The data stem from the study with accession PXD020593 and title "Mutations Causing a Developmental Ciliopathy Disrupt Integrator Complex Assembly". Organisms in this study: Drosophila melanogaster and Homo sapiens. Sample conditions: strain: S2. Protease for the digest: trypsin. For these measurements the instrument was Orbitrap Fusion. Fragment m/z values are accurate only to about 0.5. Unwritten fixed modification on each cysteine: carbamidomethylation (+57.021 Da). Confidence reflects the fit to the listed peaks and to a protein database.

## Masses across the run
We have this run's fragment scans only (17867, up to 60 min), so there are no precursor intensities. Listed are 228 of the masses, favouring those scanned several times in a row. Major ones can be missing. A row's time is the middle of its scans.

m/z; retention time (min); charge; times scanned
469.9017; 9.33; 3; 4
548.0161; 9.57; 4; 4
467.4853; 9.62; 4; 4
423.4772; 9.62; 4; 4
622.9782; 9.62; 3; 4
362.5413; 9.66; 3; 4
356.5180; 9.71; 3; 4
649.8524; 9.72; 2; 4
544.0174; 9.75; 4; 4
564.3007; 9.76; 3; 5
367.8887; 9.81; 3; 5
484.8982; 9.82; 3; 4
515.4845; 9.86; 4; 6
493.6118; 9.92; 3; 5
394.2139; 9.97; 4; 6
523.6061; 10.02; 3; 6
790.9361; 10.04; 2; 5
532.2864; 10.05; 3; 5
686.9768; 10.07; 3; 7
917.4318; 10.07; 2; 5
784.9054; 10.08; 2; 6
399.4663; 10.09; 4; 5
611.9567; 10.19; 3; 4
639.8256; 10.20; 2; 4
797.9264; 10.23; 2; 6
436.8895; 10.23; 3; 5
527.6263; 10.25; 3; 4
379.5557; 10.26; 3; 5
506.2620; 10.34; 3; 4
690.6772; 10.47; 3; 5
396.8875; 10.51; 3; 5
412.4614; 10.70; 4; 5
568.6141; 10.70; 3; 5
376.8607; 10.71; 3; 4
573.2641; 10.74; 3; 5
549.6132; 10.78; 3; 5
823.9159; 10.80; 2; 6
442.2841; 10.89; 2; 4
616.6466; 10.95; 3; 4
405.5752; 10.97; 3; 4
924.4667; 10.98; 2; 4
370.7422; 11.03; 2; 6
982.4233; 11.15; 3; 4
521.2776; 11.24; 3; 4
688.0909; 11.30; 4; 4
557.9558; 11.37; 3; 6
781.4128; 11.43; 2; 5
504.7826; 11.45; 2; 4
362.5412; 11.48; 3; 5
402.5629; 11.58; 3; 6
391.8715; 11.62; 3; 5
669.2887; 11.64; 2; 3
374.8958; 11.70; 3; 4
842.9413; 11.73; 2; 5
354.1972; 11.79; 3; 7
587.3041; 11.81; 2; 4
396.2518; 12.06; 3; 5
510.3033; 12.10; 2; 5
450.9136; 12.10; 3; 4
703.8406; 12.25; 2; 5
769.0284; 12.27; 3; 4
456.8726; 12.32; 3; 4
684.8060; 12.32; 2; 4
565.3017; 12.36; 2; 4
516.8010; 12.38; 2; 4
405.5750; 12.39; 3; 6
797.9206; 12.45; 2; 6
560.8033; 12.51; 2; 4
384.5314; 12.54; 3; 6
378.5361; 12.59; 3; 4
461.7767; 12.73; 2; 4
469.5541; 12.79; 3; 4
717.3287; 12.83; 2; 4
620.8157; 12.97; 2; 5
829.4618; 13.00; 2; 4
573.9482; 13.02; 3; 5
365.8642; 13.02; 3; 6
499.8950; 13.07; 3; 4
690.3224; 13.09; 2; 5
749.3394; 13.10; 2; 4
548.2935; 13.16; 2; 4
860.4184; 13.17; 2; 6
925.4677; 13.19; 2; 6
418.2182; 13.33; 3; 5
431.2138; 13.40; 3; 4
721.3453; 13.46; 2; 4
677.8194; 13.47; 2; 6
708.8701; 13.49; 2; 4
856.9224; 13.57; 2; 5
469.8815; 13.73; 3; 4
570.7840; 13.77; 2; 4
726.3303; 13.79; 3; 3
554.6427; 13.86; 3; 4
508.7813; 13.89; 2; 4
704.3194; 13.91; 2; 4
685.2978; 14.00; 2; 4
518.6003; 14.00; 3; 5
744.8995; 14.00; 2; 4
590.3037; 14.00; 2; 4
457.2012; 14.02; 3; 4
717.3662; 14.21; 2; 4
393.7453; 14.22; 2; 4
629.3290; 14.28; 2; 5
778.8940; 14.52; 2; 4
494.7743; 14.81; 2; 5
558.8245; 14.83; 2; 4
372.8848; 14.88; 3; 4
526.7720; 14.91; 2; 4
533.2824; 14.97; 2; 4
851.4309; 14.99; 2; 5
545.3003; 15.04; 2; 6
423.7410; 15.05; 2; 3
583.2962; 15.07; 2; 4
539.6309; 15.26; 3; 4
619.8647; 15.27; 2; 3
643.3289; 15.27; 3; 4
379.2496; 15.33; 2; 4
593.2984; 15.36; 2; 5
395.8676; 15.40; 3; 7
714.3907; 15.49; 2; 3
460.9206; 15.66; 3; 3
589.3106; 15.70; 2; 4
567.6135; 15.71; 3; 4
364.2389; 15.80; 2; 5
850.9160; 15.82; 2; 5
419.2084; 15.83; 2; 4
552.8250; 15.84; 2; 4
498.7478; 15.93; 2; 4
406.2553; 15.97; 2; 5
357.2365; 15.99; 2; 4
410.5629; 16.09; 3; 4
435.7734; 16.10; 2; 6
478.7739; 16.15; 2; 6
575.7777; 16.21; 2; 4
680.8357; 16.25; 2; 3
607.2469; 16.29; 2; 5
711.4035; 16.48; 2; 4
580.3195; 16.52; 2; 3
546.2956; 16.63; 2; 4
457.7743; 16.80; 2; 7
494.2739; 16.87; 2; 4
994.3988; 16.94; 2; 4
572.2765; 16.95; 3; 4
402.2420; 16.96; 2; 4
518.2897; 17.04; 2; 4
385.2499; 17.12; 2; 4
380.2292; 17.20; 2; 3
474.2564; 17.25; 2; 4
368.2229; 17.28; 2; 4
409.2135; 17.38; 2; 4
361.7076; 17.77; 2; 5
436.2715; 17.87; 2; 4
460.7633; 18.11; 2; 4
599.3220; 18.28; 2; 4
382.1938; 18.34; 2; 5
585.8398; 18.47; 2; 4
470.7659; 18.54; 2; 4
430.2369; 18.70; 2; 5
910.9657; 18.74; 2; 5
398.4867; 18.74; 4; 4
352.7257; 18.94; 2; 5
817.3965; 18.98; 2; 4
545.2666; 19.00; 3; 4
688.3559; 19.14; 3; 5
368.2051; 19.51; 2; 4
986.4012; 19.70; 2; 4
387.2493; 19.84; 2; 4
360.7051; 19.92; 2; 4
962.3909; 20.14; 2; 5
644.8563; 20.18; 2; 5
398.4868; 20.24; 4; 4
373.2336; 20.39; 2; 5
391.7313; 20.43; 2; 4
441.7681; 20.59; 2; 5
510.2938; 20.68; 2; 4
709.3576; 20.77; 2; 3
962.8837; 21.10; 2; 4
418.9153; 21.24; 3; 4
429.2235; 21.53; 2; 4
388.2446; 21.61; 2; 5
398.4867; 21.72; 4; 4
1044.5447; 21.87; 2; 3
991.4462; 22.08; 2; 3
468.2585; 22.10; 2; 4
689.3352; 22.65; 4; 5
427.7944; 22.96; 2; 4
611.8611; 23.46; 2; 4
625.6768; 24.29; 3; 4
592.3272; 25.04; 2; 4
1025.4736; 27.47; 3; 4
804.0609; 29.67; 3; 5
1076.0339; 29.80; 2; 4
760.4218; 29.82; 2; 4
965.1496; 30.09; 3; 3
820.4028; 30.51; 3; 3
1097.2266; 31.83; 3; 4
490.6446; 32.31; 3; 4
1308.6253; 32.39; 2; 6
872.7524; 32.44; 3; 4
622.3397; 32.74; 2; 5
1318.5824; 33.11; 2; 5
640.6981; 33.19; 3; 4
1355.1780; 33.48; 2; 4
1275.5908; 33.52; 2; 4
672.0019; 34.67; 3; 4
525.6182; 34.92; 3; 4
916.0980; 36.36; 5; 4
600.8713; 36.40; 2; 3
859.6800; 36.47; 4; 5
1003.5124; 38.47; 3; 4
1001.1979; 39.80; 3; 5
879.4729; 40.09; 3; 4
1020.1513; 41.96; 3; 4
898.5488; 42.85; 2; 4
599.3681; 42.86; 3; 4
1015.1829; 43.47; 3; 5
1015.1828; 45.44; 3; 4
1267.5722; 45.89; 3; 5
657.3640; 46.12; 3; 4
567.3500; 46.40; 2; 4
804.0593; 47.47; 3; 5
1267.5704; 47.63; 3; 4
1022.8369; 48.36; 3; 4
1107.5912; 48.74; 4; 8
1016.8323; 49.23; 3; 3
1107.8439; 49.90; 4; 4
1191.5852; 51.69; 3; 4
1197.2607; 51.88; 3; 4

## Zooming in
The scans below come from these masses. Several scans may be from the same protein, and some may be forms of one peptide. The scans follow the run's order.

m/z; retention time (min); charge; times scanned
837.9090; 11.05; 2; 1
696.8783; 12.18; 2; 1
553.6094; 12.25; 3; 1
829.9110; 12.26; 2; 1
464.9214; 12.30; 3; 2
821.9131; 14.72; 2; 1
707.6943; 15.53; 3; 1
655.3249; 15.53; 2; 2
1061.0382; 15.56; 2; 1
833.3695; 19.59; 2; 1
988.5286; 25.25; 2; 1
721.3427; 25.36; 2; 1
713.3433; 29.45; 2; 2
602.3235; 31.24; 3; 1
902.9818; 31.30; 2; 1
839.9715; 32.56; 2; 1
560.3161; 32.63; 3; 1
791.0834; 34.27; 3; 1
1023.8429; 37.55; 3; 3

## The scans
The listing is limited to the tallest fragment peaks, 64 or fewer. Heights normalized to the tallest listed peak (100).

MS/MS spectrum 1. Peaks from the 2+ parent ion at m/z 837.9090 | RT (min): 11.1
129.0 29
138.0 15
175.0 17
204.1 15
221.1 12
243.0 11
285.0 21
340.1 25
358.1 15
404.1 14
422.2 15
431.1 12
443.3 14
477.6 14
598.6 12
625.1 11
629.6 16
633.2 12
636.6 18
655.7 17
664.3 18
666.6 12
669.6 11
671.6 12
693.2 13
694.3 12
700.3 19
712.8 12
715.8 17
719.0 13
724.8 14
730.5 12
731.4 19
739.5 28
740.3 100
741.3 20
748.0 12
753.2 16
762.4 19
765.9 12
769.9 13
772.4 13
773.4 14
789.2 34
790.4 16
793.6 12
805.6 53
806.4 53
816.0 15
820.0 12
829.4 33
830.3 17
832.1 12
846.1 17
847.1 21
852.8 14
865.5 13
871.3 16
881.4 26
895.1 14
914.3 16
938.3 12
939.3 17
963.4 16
Sequence: HM(ox)HPNPVPGEM(ox)AVVK, probability 0.90
From: RNA helicase (fs(1)Yb, A0A075BHV8)
Peak labels:
y1-18: 129.0
b2: 285.0
b3-18: 404.1
b3: 422.2
b5: 633.2

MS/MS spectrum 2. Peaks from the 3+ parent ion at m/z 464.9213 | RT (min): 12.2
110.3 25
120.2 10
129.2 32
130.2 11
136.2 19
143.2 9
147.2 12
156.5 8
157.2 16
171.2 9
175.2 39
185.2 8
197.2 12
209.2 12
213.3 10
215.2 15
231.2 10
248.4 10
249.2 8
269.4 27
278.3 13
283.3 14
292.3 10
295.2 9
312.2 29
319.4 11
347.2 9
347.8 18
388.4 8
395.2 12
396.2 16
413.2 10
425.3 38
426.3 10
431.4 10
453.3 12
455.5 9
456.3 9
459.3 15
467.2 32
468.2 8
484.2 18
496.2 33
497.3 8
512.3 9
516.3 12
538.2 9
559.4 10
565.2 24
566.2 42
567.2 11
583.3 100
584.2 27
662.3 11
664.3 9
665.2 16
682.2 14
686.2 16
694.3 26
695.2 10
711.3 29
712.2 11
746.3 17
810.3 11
Sequence: QFHAVVQSAIHR, probability 0.99
From: RNA helicase (fs(1)Yb, A0A075BHV8)
Peak labels:
y1: 175.2
b5^2+ or y5^2+: 292.3
y2: 312.2
b3: 413.2
y3: 425.3
y3 13C: 426.3
y8^2+: 455.5
b4-17: 467.2
b4-17 13C: 468.2
b4: 484.2
y4: 496.2
y4 13C: 497.3
y10^2+: 559.4
b5-18 or y5-18: 565.2
y5 or b5: 583.3
y6: 711.3
y6 13C: 712.2

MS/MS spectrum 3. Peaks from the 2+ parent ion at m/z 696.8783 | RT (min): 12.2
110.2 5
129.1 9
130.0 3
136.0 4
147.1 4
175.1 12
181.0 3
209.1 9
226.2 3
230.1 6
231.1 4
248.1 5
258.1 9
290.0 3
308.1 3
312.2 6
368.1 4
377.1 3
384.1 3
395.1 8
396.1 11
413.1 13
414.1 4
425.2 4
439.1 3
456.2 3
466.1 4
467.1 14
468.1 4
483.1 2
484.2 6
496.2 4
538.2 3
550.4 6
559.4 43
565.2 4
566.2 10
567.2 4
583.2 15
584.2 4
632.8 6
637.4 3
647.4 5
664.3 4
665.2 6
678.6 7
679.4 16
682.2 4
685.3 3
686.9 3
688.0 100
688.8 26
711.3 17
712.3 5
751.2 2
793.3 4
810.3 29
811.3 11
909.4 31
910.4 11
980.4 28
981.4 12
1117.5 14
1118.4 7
The same neutral mass as scan 2, at another charge and at about the same time. Recurring here: scan 2's b3, b4, y1, y2, y3, y4, y6 and y10^2+.
Sequence: QFHAVVQSAIHR, probability 0.99
From: RNA helicase (fs(1)Yb, A0A075BHV8)
Peak labels:
y1: 175.1
a2: 248.1
b2-18: 258.1
y2: 312.2
b3-18: 395.1
b3-17: 396.1
b3: 413.1
b3 13C: 414.1
y3: 425.2
a4: 456.2
b4-18: 466.1
b4-17: 467.1
b4-17 13C: 468.1
b4: 484.2
y4: 496.2
y10^2+: 559.4
b5-17 or y5-17: 566.2
y5 or b5: 583.2
y11^2+: 632.8
b6-18: 664.3
b6-17: 665.2
b6: 682.2
p-18^2+: 688.0
y6: 711.3
y6 13C: 712.3
y7 or b7: 810.3
y8: 909.4
y8 13C: 910.4
y9: 980.4
y9 13C: 981.4
y10: 1117.5
y10 13C: 1118.4

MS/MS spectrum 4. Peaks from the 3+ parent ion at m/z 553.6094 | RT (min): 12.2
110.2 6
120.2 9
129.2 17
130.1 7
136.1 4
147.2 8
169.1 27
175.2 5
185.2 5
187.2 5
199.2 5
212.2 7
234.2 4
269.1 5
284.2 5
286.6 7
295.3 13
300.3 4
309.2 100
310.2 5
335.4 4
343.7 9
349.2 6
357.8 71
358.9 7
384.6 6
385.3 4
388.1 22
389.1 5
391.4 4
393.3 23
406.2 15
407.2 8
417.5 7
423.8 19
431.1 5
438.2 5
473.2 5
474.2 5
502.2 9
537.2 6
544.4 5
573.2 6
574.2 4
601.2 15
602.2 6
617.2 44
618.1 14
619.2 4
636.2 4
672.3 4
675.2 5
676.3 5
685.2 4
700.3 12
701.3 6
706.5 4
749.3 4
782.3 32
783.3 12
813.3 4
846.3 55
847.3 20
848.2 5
Compared with scan 1, this peptide measures about 16.00 Da lighter. Moved by the same mass: that scan's b2 to 269.1, b3 to 406.2, b5 to 617.2.
Sequence: HMHPNPVPGEM(ox)AVVK, probability 0.99
From: RNA helicase (fs(1)Yb, A0A075BHV8)
Peak labels:
y1-18: 129.2
y1: 147.2
b2: 269.1
b5^2+: 309.2
b6^2+: 357.8
b3-18: 388.1
b3-18 13C: 389.1
b3: 406.2
y8^2+: 423.8
y9^2+: 473.2
b5: 617.2
b5 13C: 618.1
y7: 749.3
b7: 813.3
y8: 846.3
y8 13C: 847.3

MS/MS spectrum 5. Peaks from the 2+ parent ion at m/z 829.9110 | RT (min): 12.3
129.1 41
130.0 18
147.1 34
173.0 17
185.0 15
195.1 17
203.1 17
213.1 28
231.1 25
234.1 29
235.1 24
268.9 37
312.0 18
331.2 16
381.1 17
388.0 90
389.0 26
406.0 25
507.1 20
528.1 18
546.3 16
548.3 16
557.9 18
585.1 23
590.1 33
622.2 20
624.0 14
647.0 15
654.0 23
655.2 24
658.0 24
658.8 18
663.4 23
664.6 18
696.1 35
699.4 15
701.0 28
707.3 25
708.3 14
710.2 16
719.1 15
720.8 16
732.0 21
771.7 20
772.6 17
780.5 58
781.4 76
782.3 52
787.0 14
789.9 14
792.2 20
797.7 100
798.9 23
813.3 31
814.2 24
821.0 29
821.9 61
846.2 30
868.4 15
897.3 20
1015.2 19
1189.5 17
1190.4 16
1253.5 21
The same neutral mass as scan 4, in a different charge state and at about the same time. The peaks in common include that scan's b2, b3, b7, y1 and y8.
Sequence: HMHPNPVPGEM(ox)AVVK, probability 0.99
From: RNA helicase (fs(1)Yb, A0A075BHV8)
Peak labels:
y1-18: 129.1
y1: 147.1
b2: 268.9
b3-18: 388.0
b3-18 13C: 389.0
b3: 406.0
b11^2+: 622.2
b6-18 or y13^2+: 696.1
b7: 813.3
p-18^2+: 821.0
p-17^2+: 821.9
y8: 846.2
y12: 1253.5

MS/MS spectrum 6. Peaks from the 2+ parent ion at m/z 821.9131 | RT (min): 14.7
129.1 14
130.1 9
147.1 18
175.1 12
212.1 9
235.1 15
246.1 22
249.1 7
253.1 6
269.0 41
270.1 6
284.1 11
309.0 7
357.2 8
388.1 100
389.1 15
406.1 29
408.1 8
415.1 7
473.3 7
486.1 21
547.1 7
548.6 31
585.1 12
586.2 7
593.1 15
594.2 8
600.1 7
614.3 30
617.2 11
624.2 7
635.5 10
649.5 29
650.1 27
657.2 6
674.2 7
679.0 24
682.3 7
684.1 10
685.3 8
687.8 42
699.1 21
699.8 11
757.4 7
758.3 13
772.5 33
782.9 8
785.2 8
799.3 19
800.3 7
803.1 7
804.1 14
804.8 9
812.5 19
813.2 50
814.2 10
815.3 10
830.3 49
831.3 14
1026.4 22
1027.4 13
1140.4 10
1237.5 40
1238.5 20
Against scan 4, the neutral mass is about 15.99 Da lighter. The peaks in common include that scan's b2, b3, b5 and y1. Moved by the same mass: that scan's y8 to 830.3.
Sequence: HMHPNPVPGEMAVVK, probability 0.99
From: RNA helicase (fs(1)Yb, A0A075BHV8)
Peak labels:
y1: 147.1
y2: 246.1
b2: 269.0
b3-18: 388.1
b3-18 13C: 389.1
b3: 406.1
b4-17: 486.1
b10^2+: 548.6
b5-17: 600.1
b11^2+: 614.3
b5: 617.2
y13^2+: 687.8
y8: 830.3
y8 13C: 831.3
y10: 1026.4
y10 13C: 1027.4
y11: 1140.4
y12: 1237.5
y12 13C: 1238.5

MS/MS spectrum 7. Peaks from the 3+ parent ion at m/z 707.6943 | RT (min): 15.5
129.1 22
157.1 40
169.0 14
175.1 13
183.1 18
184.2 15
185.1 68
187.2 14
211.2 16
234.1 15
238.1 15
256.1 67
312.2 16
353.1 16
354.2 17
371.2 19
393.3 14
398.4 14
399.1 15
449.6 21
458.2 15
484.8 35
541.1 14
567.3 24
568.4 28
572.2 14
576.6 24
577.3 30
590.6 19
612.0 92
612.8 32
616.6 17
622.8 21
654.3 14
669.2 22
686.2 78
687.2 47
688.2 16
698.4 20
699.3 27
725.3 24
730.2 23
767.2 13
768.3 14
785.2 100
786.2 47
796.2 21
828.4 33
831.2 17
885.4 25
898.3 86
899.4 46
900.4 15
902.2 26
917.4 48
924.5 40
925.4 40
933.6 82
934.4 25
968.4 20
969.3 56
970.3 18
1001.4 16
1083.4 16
Sequence: SPAPLTSAAQNNALVNNSHSK, probability 0.99
From: AP-2 complex subunit alpha (AP-2alpha, P91926)
Peak labels:
y1-18: 129.1
a2: 157.1
b2: 185.1
y2: 234.1
b3-18: 238.1
b3: 256.1
b4: 353.1
y3: 371.2
y7^2+: 393.3
y8^2+: 449.6
y4: 458.2
b6: 567.3
y5: 572.2
b12^2+: 576.6
b13^2+: 612.0
y18^3+: 622.8
b7: 654.3
y6-17 or b14^2+: 669.2
y6: 686.2
y13^2+: 699.3
b8: 725.3
y7-17 or a9: 768.3
y7: 785.2
y7 13C: 786.2
b9: 796.2
y16^2+: 828.4
y17^2+: 885.4
y8: 898.3
y8 13C: 899.4
b10: 924.5
y18^2+: 933.6
y9: 969.3
y9 13C: 970.3
y10: 1083.4

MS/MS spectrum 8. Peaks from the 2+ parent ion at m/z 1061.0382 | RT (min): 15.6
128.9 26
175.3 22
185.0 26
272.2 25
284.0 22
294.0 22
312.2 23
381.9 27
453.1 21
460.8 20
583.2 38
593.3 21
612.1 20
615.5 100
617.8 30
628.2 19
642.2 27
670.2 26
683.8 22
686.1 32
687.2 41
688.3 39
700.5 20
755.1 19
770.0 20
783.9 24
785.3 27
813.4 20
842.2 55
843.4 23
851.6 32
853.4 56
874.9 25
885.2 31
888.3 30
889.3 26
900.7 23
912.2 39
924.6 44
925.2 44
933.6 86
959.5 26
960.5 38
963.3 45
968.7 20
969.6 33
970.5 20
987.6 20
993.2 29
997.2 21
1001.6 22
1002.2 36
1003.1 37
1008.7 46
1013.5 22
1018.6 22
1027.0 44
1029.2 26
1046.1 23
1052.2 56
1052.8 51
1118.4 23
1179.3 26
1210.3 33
Same neutral mass as scan 7, at another charge and at about the same time. Shared peaks include that scan's b2, b10, y6, y7, y9, y17^2+ and y18^2+.
Sequence: SPAPLTSAAQNNALVNNSHSK, probability 0.90
From: AP-2 complex subunit alpha (AP-2alpha, P91926)
Peak labels:
b2: 185.0
y6: 686.1
y7: 785.3
y17^2+: 885.2
b10: 924.6
y18^2+: 933.6
y9: 969.6
y9 13C: 970.5
p-18^2+: 1052.2

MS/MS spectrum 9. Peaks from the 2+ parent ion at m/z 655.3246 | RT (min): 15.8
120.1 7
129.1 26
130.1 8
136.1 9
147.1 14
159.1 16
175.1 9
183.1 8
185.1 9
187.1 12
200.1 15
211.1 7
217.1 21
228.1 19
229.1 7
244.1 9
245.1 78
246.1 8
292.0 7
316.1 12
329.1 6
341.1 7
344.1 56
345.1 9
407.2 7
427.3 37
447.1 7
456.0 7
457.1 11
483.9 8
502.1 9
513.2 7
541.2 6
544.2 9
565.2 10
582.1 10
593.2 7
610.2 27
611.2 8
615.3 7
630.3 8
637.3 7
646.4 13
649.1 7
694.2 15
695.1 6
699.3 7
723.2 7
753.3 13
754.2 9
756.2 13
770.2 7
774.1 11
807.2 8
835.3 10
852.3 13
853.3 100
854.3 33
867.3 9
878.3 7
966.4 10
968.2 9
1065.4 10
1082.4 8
Sequence: DEVLPPDHYPK, probability 0.99
From: RNA helicase (fs(1)Yb, A0A075BHV8)
Peak labels:
y1-18: 129.1
imm. Y: 136.1
y1: 147.1
a2: 217.1
y2: 244.1
b2: 245.1
a3: 316.1
b3: 344.1
y3: 407.2
y7^2+: 427.3
b4: 457.1
y4: 544.2
p-18^2+: 646.4
y6: 756.2
y7-18: 835.3
y7: 853.3
y7 13C: 854.3
y8: 966.4
y9: 1065.4

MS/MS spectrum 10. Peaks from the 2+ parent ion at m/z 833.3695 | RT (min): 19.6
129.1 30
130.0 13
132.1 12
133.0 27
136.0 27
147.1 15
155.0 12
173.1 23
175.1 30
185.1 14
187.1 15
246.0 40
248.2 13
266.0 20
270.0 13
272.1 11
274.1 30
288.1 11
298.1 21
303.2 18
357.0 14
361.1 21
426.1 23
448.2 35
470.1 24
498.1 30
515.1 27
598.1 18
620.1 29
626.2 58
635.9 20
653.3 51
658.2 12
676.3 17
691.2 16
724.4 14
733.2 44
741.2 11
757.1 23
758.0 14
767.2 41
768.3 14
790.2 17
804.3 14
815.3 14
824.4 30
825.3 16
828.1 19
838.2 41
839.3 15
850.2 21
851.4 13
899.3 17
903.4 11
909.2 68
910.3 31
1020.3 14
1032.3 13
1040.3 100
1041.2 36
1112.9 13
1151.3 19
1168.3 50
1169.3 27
Sequence: SLCHQMAAFGDCLR, probability 0.99
From: RNA helicase (fs(1)Yb, A0A075BHV8)
Peak labels:
y1: 175.1
y2-18: 270.0
y2: 288.1
b3: 361.1
y3: 448.2
a4: 470.1
b4: 498.1
a5: 598.1
y5: 620.1
b5: 626.2
y11^2+: 653.3
y12^2+: 733.2
b6: 757.1
b6 13C: 758.0
y6: 767.2
y6 13C: 768.3
p-18^2+: 824.4
b7: 828.1
y7: 838.2
y7 13C: 839.3
b8: 899.3
y8: 909.2
y8 13C: 910.3
y9: 1040.3
y9 13C: 1041.2
y10-17: 1151.3
y10: 1168.3
y10 13C: 1169.3

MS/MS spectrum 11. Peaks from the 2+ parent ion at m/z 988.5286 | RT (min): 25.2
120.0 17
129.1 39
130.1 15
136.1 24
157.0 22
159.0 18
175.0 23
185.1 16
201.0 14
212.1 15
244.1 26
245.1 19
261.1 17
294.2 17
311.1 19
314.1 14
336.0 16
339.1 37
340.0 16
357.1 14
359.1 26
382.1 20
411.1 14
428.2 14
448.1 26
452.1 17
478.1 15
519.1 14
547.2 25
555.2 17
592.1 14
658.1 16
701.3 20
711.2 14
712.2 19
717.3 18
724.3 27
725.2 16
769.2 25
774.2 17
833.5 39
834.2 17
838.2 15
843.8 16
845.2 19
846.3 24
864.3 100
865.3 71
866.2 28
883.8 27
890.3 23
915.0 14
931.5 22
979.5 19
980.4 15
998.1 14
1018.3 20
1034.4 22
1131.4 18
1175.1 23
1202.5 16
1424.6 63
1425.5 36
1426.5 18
Sequence: NPVHVNLALQCIANIGSR, probability 0.99
From: AP-2 complex subunit alpha (AP-2alpha, P91926)
Peak labels:
y1-18: 157.0
y1: 175.0
b2: 212.1
b3: 311.1
b4: 448.1
a5: 519.1
b5: 547.2
y15^2+: 833.5
y8: 890.3
y17^2+: 931.5
p-18^2+: 979.5
y9: 1018.3
y10: 1131.4
y11: 1202.5

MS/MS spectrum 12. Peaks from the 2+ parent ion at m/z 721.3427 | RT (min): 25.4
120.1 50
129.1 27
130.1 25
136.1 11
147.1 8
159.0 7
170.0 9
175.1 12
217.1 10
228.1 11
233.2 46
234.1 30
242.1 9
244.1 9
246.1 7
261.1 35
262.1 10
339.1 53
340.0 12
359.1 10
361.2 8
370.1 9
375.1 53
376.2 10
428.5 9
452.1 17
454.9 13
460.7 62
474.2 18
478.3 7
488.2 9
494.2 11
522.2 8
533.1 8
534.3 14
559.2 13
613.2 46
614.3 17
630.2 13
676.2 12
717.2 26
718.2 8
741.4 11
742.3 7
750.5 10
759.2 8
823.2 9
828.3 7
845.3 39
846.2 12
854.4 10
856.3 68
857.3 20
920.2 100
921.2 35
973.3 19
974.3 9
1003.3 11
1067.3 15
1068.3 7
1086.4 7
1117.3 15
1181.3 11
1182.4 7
Sequence: FLNFPM(ox)SDLGER, probability 0.99
From: RNA helicase (fs(1)Yb, A0A075BHV8)
Peak labels:
y1: 175.1
a2: 233.2
b2-17: 244.1
b2: 261.1
y6^2+: 339.1
y3: 361.2
b3: 375.1
b3 13C: 376.2
y8^2+: 460.7
y4: 474.2
a4: 494.2
b4: 522.2
y9^2+: 534.3
y6: 676.2
y7: 823.2
y8: 920.2
y8 13C: 921.2
y9: 1067.3
y9 13C: 1068.3

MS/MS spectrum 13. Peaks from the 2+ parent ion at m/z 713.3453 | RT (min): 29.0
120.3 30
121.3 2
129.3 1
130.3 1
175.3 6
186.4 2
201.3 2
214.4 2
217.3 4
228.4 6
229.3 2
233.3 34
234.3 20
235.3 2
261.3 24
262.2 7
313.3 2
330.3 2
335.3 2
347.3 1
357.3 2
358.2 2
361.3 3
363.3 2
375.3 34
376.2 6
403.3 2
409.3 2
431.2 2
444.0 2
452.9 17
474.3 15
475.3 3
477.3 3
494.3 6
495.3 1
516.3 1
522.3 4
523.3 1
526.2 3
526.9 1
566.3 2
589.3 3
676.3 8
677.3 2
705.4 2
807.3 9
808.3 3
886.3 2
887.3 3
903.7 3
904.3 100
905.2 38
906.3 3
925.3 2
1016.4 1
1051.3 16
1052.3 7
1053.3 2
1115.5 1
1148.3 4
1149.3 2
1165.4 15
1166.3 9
Compared with scan 12, the neutral mass is about 15.99 Da lighter. Shared peaks include scan 12's b2, b3, b4, y1, y3, y4 and y6. Moved by the same mass, divided by the ion's charge: scan 12's y7 to 807.3, y8 to 904.3, y8^2+ to 452.9, y9 to 1051.3, y9^2+ to 526.2.
Sequence: FLNFPMSDLGER, probability 0.99
From: RNA helicase (fs(1)Yb, A0A075BHV8)
Peak labels:
y1: 175.3
a2: 233.3
b2: 261.3
y3: 361.3
b3: 375.3
b3 13C: 376.2
y8^2+: 452.9
y4: 474.3
y4 13C: 475.3
a4: 494.3
b4: 522.3
b4 13C: 523.3
y9^2+: 526.2
y5: 589.3
y6: 676.3
y6 13C: 677.3
y7: 807.3
y7 13C: 808.3
y8-18: 886.3
y8-17: 887.3
y8: 904.3
y8 13C: 905.2
y9: 1051.3
y9 13C: 1052.3
y10-17: 1148.3
y10-17 13C: 1149.3
y10: 1165.4
y10 13C: 1166.3

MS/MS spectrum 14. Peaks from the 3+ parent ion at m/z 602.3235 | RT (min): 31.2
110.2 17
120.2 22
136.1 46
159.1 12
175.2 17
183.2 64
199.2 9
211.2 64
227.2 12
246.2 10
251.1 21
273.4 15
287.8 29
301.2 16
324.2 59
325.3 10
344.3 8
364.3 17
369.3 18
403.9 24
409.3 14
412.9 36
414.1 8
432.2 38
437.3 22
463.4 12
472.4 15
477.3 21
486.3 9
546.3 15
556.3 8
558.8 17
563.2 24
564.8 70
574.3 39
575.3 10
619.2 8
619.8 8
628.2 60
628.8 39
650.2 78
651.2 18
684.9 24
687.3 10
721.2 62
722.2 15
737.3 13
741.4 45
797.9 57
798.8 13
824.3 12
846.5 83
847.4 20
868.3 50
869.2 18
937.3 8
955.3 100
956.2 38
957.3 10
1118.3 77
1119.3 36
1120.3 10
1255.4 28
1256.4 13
Sequence: IPLLIHYSFASMWAR, probability 0.99
From: RNA helicase (fs(1)Yb, A0A075BHV8)
Peak labels:
imm. F: 120.2
imm. Y: 136.1
imm. W: 159.1
y1: 175.2
a2: 183.2
b2: 211.2
y2: 246.2
b3: 324.2
b6^2+: 344.3
y3-18: 414.1
y3: 432.2
b4: 437.3
y4: 563.2
y14^3+: 564.8
y10^2+: 628.2
y5: 650.2
y5 13C: 651.2
y11^2+: 684.9
b6 or b12^2+: 687.3
y6: 721.2
y6 13C: 722.2
y12^2+: 741.4
y13^2+: 797.9
y14^2+: 846.5
y7: 868.3
y7 13C: 869.2
y8: 955.3
y8 13C: 956.2
y9: 1118.3
y9 13C: 1119.3
y10: 1255.4
y10 13C: 1256.4

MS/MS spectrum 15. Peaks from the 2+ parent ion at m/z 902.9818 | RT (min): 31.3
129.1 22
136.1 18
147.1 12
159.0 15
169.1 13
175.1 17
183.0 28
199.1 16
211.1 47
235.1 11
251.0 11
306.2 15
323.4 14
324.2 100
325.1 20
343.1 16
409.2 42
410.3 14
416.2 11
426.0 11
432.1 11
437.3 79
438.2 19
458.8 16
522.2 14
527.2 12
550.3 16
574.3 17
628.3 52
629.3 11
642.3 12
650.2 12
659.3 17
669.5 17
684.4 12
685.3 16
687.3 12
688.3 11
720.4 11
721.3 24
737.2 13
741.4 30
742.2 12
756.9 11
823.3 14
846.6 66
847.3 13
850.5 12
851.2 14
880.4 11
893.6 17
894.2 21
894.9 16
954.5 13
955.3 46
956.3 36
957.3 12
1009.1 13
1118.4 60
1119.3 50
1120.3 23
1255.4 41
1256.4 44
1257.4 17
The same neutral mass as scan 14, at another charge and at about the same time. The peaks in common include that scan's y5, y6, y8, y9, y10, y10^2+, y12^2+ and y14^2+.
Sequence: IPLLIHYSFASMWAR, probability 0.99
From: RNA helicase (fs(1)Yb, A0A075BHV8)
Peak labels:
imm. Y: 136.1
imm. W: 159.0
y1: 175.1
a2: 183.0
b2: 211.1
b3-18: 306.2
b3: 324.2
y3: 432.1
b4: 437.3
b4 13C: 438.2
b5: 550.3
y10^2+: 628.3
y5: 650.2
b6 or b12^2+: 687.3
y6: 721.3
y12^2+: 741.4
y14^2+: 846.6
b7: 850.5
y8: 955.3
y9: 1118.4
y9 13C: 1119.3
y10: 1255.4

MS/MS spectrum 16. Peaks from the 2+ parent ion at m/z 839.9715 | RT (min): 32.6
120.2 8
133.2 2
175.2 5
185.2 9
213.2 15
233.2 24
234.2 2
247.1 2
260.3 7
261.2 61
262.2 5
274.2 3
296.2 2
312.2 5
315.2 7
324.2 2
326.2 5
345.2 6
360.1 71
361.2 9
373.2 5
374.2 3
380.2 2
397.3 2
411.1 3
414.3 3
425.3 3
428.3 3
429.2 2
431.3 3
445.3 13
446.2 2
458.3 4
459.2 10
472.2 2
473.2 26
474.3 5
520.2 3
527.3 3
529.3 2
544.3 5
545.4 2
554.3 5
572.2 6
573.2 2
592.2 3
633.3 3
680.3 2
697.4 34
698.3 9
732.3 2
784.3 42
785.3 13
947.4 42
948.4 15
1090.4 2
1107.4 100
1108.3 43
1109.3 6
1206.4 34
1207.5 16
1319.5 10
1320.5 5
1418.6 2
Sequence: FLVLVCYSPAALAVR, probability 0.99
From: RNA helicase (fs(1)Yb, A0A075BHV8)
Peak labels:
y1: 175.2
a2: 233.2
b2: 261.2
y2: 274.2
y3: 345.2
b3: 360.1
b3 13C: 361.2
a4: 445.3
y4: 458.3
b4: 473.2
y5: 529.3
a5: 544.3
b5-18: 554.3
b5: 572.2
b5 13C: 573.2
y7-17: 680.3
y7: 697.4
y7 13C: 698.3
b6: 732.3
y8: 784.3
y8 13C: 785.3
y9: 947.4
y9 13C: 948.4
y10-17: 1090.4
y10: 1107.4
y10 13C: 1108.3
y11: 1206.4
y11 13C: 1207.5
y12: 1319.5
y12 13C: 1320.5

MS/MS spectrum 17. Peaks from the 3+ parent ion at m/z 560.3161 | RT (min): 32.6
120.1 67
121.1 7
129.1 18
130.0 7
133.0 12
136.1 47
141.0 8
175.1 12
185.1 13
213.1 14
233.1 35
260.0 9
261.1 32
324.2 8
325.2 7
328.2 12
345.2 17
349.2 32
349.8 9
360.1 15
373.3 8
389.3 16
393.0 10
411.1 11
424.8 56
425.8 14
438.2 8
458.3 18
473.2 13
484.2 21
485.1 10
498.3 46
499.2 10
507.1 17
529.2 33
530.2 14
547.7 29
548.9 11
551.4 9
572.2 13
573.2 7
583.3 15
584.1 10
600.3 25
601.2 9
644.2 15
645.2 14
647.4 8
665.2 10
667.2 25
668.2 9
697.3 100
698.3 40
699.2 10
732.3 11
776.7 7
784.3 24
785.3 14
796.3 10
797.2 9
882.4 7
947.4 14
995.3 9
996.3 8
Same neutral mass as scan 16, at another charge and at about the same time. The peaks in common include scan 16's b6, y1, y3, y4, y5, y7, y8 and y9.
Sequence: FLVLVCYSPAALAVR, probability 0.99
From: RNA helicase (fs(1)Yb, A0A075BHV8)
Peak labels:
imm. F: 120.1
imm. Y: 136.1
y1: 175.1
a2: 233.1
b2: 261.1
y3: 345.2
y7^2+: 349.2
b3: 360.1
y8^2+: 393.0
y4: 458.3
b4: 473.2
y5: 529.2
y5 13C: 530.2
y6-17: 583.3
y6: 600.3
y6 13C: 601.2
y7: 697.3
y7 13C: 698.3
b6: 732.3
y8: 784.3
y8 13C: 785.3
y9: 947.4

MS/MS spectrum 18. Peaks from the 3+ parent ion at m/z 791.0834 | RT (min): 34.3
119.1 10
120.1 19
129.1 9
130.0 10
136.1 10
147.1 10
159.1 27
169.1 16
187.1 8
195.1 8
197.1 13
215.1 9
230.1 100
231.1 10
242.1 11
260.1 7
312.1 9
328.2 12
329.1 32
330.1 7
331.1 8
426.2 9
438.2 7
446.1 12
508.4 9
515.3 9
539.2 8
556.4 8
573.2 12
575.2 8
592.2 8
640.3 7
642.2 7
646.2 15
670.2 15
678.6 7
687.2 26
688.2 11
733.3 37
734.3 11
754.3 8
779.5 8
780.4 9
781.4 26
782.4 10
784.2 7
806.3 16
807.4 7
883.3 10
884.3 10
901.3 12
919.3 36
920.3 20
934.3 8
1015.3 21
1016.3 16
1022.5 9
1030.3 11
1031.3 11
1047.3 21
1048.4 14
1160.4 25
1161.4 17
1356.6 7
Sequence: TQVPLTNFNPVLQWSAEDALK, probability 0.99
From: AP-2 complex subunit alpha (AP-2alpha, P91926)
Peak labels:
y1: 147.1
imm. W: 159.1
b2: 230.1
y2-18: 242.1
y2: 260.1
b3: 329.1
y3: 331.1
b4: 426.2
y4: 446.1
b5: 539.2
y5: 575.2
b6: 640.3
y6: 646.2
y12^2+: 678.6
y7: 733.3
y7 13C: 734.3
b7: 754.3
b8-18: 883.3
b8 or y8-18: 901.3
y8: 919.3
y8 13C: 920.3
b9: 1015.3
b9 13C: 1016.3
y9: 1047.3
y9 13C: 1048.4
y10: 1160.4
y10 13C: 1161.4
y12: 1356.6

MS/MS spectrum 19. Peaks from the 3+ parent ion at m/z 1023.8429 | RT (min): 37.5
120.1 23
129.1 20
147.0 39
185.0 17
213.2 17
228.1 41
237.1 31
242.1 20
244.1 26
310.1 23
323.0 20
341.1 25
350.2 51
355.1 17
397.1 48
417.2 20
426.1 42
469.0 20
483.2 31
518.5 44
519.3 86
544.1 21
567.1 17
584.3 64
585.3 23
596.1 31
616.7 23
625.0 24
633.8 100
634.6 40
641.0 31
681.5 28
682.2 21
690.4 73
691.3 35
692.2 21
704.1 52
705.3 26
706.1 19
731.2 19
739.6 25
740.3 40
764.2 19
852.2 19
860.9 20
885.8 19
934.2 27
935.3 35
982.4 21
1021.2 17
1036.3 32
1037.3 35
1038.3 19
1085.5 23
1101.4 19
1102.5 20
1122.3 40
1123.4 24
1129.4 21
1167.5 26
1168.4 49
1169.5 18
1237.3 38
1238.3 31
Sequence: VHIVSVESNAMVLVQLLDTSTECFSYK, probability 0.99
From: RNA helicase (fs(1)Yb, A0A075BHV8)
Peak labels:
imm. F: 120.1
y1-18: 129.1
y1: 147.0
b2: 237.1
y2: 310.1
b3: 350.2
y3: 397.1
y6^2+ or b8-18^2+: 417.2
b8^2+: 426.1
b9^2+: 483.2
y4: 544.1
b11^2+: 584.3
b12^2+: 633.8
b13-18^2+: 681.5
b13^2+: 690.4
y5: 704.1
y5 13C: 705.3
b14^2+: 740.3
b7: 764.2
b16^2+: 860.9
y7: 934.2
y8: 1021.2
b10: 1036.3
y9: 1122.3
y9 13C: 1123.4
b11: 1167.5
y10: 1237.3
y10 13C: 1238.3

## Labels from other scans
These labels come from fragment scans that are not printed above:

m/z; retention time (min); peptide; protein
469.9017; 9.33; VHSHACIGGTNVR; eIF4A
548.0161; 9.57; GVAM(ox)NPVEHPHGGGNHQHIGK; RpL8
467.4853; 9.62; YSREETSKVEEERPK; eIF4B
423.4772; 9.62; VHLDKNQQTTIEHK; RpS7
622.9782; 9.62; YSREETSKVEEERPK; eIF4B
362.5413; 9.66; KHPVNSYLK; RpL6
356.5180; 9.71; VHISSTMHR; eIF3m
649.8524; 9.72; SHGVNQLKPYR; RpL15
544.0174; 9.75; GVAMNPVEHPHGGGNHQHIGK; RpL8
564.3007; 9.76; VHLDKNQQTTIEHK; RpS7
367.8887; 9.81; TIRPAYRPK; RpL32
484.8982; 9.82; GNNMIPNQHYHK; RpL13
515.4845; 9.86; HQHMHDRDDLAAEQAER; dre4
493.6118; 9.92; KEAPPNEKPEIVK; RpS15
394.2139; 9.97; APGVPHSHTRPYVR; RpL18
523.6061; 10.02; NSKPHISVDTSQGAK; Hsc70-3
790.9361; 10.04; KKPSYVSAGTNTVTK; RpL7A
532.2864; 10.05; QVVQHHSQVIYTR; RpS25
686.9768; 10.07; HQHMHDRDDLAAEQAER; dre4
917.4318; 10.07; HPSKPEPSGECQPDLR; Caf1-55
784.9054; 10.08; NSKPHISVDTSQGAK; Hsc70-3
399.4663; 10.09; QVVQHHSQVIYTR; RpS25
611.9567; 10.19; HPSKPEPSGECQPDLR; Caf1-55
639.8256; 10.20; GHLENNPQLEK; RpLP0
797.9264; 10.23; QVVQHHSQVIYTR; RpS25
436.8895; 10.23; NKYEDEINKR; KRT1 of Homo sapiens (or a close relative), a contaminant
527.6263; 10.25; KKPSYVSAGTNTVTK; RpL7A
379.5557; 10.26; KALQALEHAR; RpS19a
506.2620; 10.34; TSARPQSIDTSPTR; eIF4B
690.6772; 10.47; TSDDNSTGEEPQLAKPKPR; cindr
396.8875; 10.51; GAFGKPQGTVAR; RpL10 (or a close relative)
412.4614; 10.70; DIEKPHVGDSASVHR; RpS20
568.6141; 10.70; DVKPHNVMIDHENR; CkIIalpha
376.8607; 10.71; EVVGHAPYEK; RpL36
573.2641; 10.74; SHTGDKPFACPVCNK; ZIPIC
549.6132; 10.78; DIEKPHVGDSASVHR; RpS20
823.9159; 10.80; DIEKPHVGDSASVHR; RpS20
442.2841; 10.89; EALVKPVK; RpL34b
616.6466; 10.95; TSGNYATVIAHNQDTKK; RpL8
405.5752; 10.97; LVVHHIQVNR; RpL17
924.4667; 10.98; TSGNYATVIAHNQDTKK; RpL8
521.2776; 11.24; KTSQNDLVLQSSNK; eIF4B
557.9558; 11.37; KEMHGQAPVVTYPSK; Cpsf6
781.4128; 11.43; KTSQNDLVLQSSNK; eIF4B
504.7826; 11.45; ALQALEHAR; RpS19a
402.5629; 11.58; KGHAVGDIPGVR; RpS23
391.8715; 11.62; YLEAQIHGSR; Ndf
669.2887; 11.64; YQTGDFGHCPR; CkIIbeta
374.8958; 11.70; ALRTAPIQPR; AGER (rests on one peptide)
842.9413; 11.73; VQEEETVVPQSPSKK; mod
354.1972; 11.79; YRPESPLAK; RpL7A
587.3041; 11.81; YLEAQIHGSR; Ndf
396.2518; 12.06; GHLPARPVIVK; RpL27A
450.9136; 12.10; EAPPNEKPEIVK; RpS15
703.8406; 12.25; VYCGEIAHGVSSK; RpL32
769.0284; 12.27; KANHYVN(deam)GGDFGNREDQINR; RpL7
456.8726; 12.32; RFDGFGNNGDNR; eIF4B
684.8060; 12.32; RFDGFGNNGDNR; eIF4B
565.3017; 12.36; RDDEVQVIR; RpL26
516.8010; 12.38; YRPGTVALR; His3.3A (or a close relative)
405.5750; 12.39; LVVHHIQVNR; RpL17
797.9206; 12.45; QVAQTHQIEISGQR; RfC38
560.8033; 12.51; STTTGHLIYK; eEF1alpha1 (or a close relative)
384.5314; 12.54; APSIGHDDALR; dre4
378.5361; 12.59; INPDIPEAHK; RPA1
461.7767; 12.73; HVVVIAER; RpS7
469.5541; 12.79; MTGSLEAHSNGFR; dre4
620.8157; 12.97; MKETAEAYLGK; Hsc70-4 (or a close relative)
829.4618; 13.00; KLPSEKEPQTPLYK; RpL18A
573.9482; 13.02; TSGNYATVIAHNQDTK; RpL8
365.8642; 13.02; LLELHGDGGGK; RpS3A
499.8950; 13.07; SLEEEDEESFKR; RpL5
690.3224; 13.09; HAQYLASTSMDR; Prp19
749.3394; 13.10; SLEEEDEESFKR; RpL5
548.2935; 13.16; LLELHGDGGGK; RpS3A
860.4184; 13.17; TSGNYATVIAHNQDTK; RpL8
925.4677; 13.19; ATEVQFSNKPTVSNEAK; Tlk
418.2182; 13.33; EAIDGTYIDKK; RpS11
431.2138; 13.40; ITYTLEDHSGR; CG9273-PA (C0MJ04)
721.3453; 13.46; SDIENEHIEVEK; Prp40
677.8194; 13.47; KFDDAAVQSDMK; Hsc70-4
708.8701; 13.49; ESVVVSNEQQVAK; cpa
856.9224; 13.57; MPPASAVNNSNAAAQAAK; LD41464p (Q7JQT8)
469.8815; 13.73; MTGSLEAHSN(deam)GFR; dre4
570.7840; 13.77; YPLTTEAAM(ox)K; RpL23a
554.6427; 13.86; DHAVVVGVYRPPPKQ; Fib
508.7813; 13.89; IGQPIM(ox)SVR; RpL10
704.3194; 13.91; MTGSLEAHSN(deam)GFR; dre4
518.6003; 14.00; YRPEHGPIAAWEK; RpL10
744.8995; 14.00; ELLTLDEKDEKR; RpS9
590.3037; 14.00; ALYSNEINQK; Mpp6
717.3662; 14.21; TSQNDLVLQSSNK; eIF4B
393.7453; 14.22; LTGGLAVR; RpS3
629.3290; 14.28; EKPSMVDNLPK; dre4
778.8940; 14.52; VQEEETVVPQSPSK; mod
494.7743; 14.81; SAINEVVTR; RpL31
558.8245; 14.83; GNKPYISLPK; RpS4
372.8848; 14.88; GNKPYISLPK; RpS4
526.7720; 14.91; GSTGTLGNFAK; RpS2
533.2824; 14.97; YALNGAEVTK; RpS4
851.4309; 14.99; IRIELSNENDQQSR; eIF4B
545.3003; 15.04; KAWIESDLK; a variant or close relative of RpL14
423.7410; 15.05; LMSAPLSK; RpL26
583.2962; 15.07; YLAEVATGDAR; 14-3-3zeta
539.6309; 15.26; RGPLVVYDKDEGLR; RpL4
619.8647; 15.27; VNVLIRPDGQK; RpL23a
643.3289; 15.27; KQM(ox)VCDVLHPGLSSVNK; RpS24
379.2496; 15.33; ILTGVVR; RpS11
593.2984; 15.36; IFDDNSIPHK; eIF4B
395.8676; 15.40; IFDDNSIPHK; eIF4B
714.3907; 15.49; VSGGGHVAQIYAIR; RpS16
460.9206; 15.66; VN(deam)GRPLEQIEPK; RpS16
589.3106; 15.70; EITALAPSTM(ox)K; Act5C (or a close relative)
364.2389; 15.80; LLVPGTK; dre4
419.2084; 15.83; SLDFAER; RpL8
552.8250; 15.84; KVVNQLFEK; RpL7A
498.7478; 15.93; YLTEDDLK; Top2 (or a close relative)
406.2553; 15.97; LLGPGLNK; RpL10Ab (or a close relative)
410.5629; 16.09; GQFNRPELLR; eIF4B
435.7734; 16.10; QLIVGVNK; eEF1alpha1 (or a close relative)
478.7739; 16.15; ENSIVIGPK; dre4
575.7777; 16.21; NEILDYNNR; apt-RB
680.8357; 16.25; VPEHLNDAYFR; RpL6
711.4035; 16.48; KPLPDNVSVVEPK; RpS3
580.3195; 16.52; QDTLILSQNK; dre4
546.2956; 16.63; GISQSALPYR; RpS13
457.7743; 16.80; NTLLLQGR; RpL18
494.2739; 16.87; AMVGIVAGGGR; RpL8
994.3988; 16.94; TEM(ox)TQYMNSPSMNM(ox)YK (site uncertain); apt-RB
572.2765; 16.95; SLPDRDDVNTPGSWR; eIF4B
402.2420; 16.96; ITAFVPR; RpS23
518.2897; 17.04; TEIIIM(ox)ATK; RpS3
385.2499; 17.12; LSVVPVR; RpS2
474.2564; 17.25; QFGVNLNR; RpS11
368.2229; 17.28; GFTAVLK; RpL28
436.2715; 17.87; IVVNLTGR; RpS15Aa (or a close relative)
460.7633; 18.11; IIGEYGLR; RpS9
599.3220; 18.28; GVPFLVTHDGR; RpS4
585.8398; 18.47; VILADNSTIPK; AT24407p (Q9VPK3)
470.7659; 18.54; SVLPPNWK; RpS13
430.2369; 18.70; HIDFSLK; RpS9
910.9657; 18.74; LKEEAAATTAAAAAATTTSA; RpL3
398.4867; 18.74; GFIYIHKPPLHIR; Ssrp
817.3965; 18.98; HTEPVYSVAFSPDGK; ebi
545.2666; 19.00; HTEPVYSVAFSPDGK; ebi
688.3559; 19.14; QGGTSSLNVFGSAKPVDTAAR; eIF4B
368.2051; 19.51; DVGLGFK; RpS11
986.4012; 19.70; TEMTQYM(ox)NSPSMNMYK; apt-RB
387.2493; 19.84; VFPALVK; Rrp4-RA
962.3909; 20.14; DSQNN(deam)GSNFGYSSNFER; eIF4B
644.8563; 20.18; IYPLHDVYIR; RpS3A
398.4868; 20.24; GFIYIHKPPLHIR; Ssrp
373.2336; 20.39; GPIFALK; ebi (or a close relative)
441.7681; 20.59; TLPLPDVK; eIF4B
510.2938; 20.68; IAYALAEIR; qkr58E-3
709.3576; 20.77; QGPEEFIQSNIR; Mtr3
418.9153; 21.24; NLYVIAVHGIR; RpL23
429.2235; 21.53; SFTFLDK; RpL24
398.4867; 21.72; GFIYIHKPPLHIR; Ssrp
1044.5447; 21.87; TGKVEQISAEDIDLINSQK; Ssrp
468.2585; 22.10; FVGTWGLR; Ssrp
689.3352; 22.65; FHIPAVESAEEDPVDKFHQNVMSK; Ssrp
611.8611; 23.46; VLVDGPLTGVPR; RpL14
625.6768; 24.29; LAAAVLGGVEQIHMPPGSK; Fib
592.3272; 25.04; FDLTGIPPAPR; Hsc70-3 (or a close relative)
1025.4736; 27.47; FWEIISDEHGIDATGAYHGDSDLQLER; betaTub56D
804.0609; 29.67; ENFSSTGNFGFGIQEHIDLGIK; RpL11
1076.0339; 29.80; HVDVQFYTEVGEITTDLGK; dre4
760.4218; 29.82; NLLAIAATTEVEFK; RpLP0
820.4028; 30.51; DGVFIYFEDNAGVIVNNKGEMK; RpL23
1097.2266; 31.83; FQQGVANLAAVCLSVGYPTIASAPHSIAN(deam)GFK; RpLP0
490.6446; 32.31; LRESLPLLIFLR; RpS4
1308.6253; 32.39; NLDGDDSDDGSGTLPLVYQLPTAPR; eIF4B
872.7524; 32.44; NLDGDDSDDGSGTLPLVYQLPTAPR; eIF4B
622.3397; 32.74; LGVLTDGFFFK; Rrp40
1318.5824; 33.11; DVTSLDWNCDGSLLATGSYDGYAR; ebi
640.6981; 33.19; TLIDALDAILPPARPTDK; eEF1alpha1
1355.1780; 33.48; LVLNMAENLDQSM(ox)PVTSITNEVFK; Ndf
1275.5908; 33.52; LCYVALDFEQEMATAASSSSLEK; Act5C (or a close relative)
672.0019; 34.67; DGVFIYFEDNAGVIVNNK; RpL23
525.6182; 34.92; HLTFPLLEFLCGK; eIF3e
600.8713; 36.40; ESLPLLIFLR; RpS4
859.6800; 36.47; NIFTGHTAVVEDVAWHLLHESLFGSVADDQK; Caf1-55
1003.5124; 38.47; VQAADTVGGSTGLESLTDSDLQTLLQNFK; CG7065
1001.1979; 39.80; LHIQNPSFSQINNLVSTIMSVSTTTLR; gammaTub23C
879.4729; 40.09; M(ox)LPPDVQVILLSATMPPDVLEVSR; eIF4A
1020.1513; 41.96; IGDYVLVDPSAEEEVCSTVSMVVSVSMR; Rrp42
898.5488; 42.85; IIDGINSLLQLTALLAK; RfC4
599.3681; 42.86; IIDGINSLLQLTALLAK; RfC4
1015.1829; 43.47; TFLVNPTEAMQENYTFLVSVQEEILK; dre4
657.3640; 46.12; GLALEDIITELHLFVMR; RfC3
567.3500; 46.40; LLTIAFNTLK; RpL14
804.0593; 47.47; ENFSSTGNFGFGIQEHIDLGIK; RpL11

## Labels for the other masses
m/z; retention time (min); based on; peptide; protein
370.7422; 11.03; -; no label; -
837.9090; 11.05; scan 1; HM(ox)HPNPVPGEM(ox)AVVK; fs(1)Yb
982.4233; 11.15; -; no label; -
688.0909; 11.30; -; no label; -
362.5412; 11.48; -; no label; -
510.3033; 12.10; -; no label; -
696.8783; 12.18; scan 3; QFHAVVQSAIHR; fs(1)Yb
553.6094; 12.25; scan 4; HMHPNPVPGEM(ox)AVVK; fs(1)Yb
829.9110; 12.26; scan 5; HMHPNPVPGEM(ox)AVVK; fs(1)Yb
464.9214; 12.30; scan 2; QFHAVVQSAIHR; fs(1)Yb
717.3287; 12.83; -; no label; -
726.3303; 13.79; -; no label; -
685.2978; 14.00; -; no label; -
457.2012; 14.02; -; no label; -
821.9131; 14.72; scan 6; HMHPNPVPGEMAVVK; fs(1)Yb
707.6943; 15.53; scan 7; SPAPLTSAAQNNALVNNSHSK; AP-2alpha
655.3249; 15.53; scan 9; DEVLPPDHYPK; fs(1)Yb
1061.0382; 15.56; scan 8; SPAPLTSAAQNNALVNNSHSK; AP-2alpha
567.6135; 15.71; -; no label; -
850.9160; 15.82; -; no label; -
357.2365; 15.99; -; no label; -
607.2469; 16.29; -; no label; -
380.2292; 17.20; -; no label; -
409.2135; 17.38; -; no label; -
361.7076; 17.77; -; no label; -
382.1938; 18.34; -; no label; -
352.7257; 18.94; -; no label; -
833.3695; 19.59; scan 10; SLCHQMAAFGDCLR; fs(1)Yb
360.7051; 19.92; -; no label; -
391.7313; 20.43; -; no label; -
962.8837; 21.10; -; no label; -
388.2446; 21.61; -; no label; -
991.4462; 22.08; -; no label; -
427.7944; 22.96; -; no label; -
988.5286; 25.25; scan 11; NPVHVNLALQCIANIGSR; AP-2alpha
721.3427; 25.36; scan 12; FLNFPM(ox)SDLGER; fs(1)Yb
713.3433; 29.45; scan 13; FLNFPMSDLGER; fs(1)Yb
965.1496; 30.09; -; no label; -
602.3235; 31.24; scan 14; IPLLIHYSFASMWAR; fs(1)Yb
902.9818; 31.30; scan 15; IPLLIHYSFASMWAR; fs(1)Yb
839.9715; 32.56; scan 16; FLVLVCYSPAALAVR; fs(1)Yb
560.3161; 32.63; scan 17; FLVLVCYSPAALAVR; fs(1)Yb
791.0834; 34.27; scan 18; TQVPLTNFNPVLQWSAEDALK; AP-2alpha
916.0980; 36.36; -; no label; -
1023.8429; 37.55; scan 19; VHIVSVESNAMVLVQLLDTSTECFSYK; fs(1)Yb
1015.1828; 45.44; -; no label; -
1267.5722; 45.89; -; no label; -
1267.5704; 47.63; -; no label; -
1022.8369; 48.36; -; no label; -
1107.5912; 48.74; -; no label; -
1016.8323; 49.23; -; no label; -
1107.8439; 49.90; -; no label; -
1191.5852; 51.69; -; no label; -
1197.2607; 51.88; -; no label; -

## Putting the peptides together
- Scans 1, 2, 3, 4, 5, 6, 9, 10, 12, 13, 14, 15, 16, 17 and 19: 8 peptides of RNA helicase (fs(1)Yb, A0A075BHV8). These scans cover residues 704-718, 792-805, 817-827, 833-847, 858-869, 881-895, 903-929 and 987-998 of its 1046 residues.
- Scans 7, 8, 11 and 18: 3 peptides of AP-2 complex subunit alpha (AP-2alpha, P91926). These scans cover residues 123-140, 634-654 and 747-767 of its 940 residues.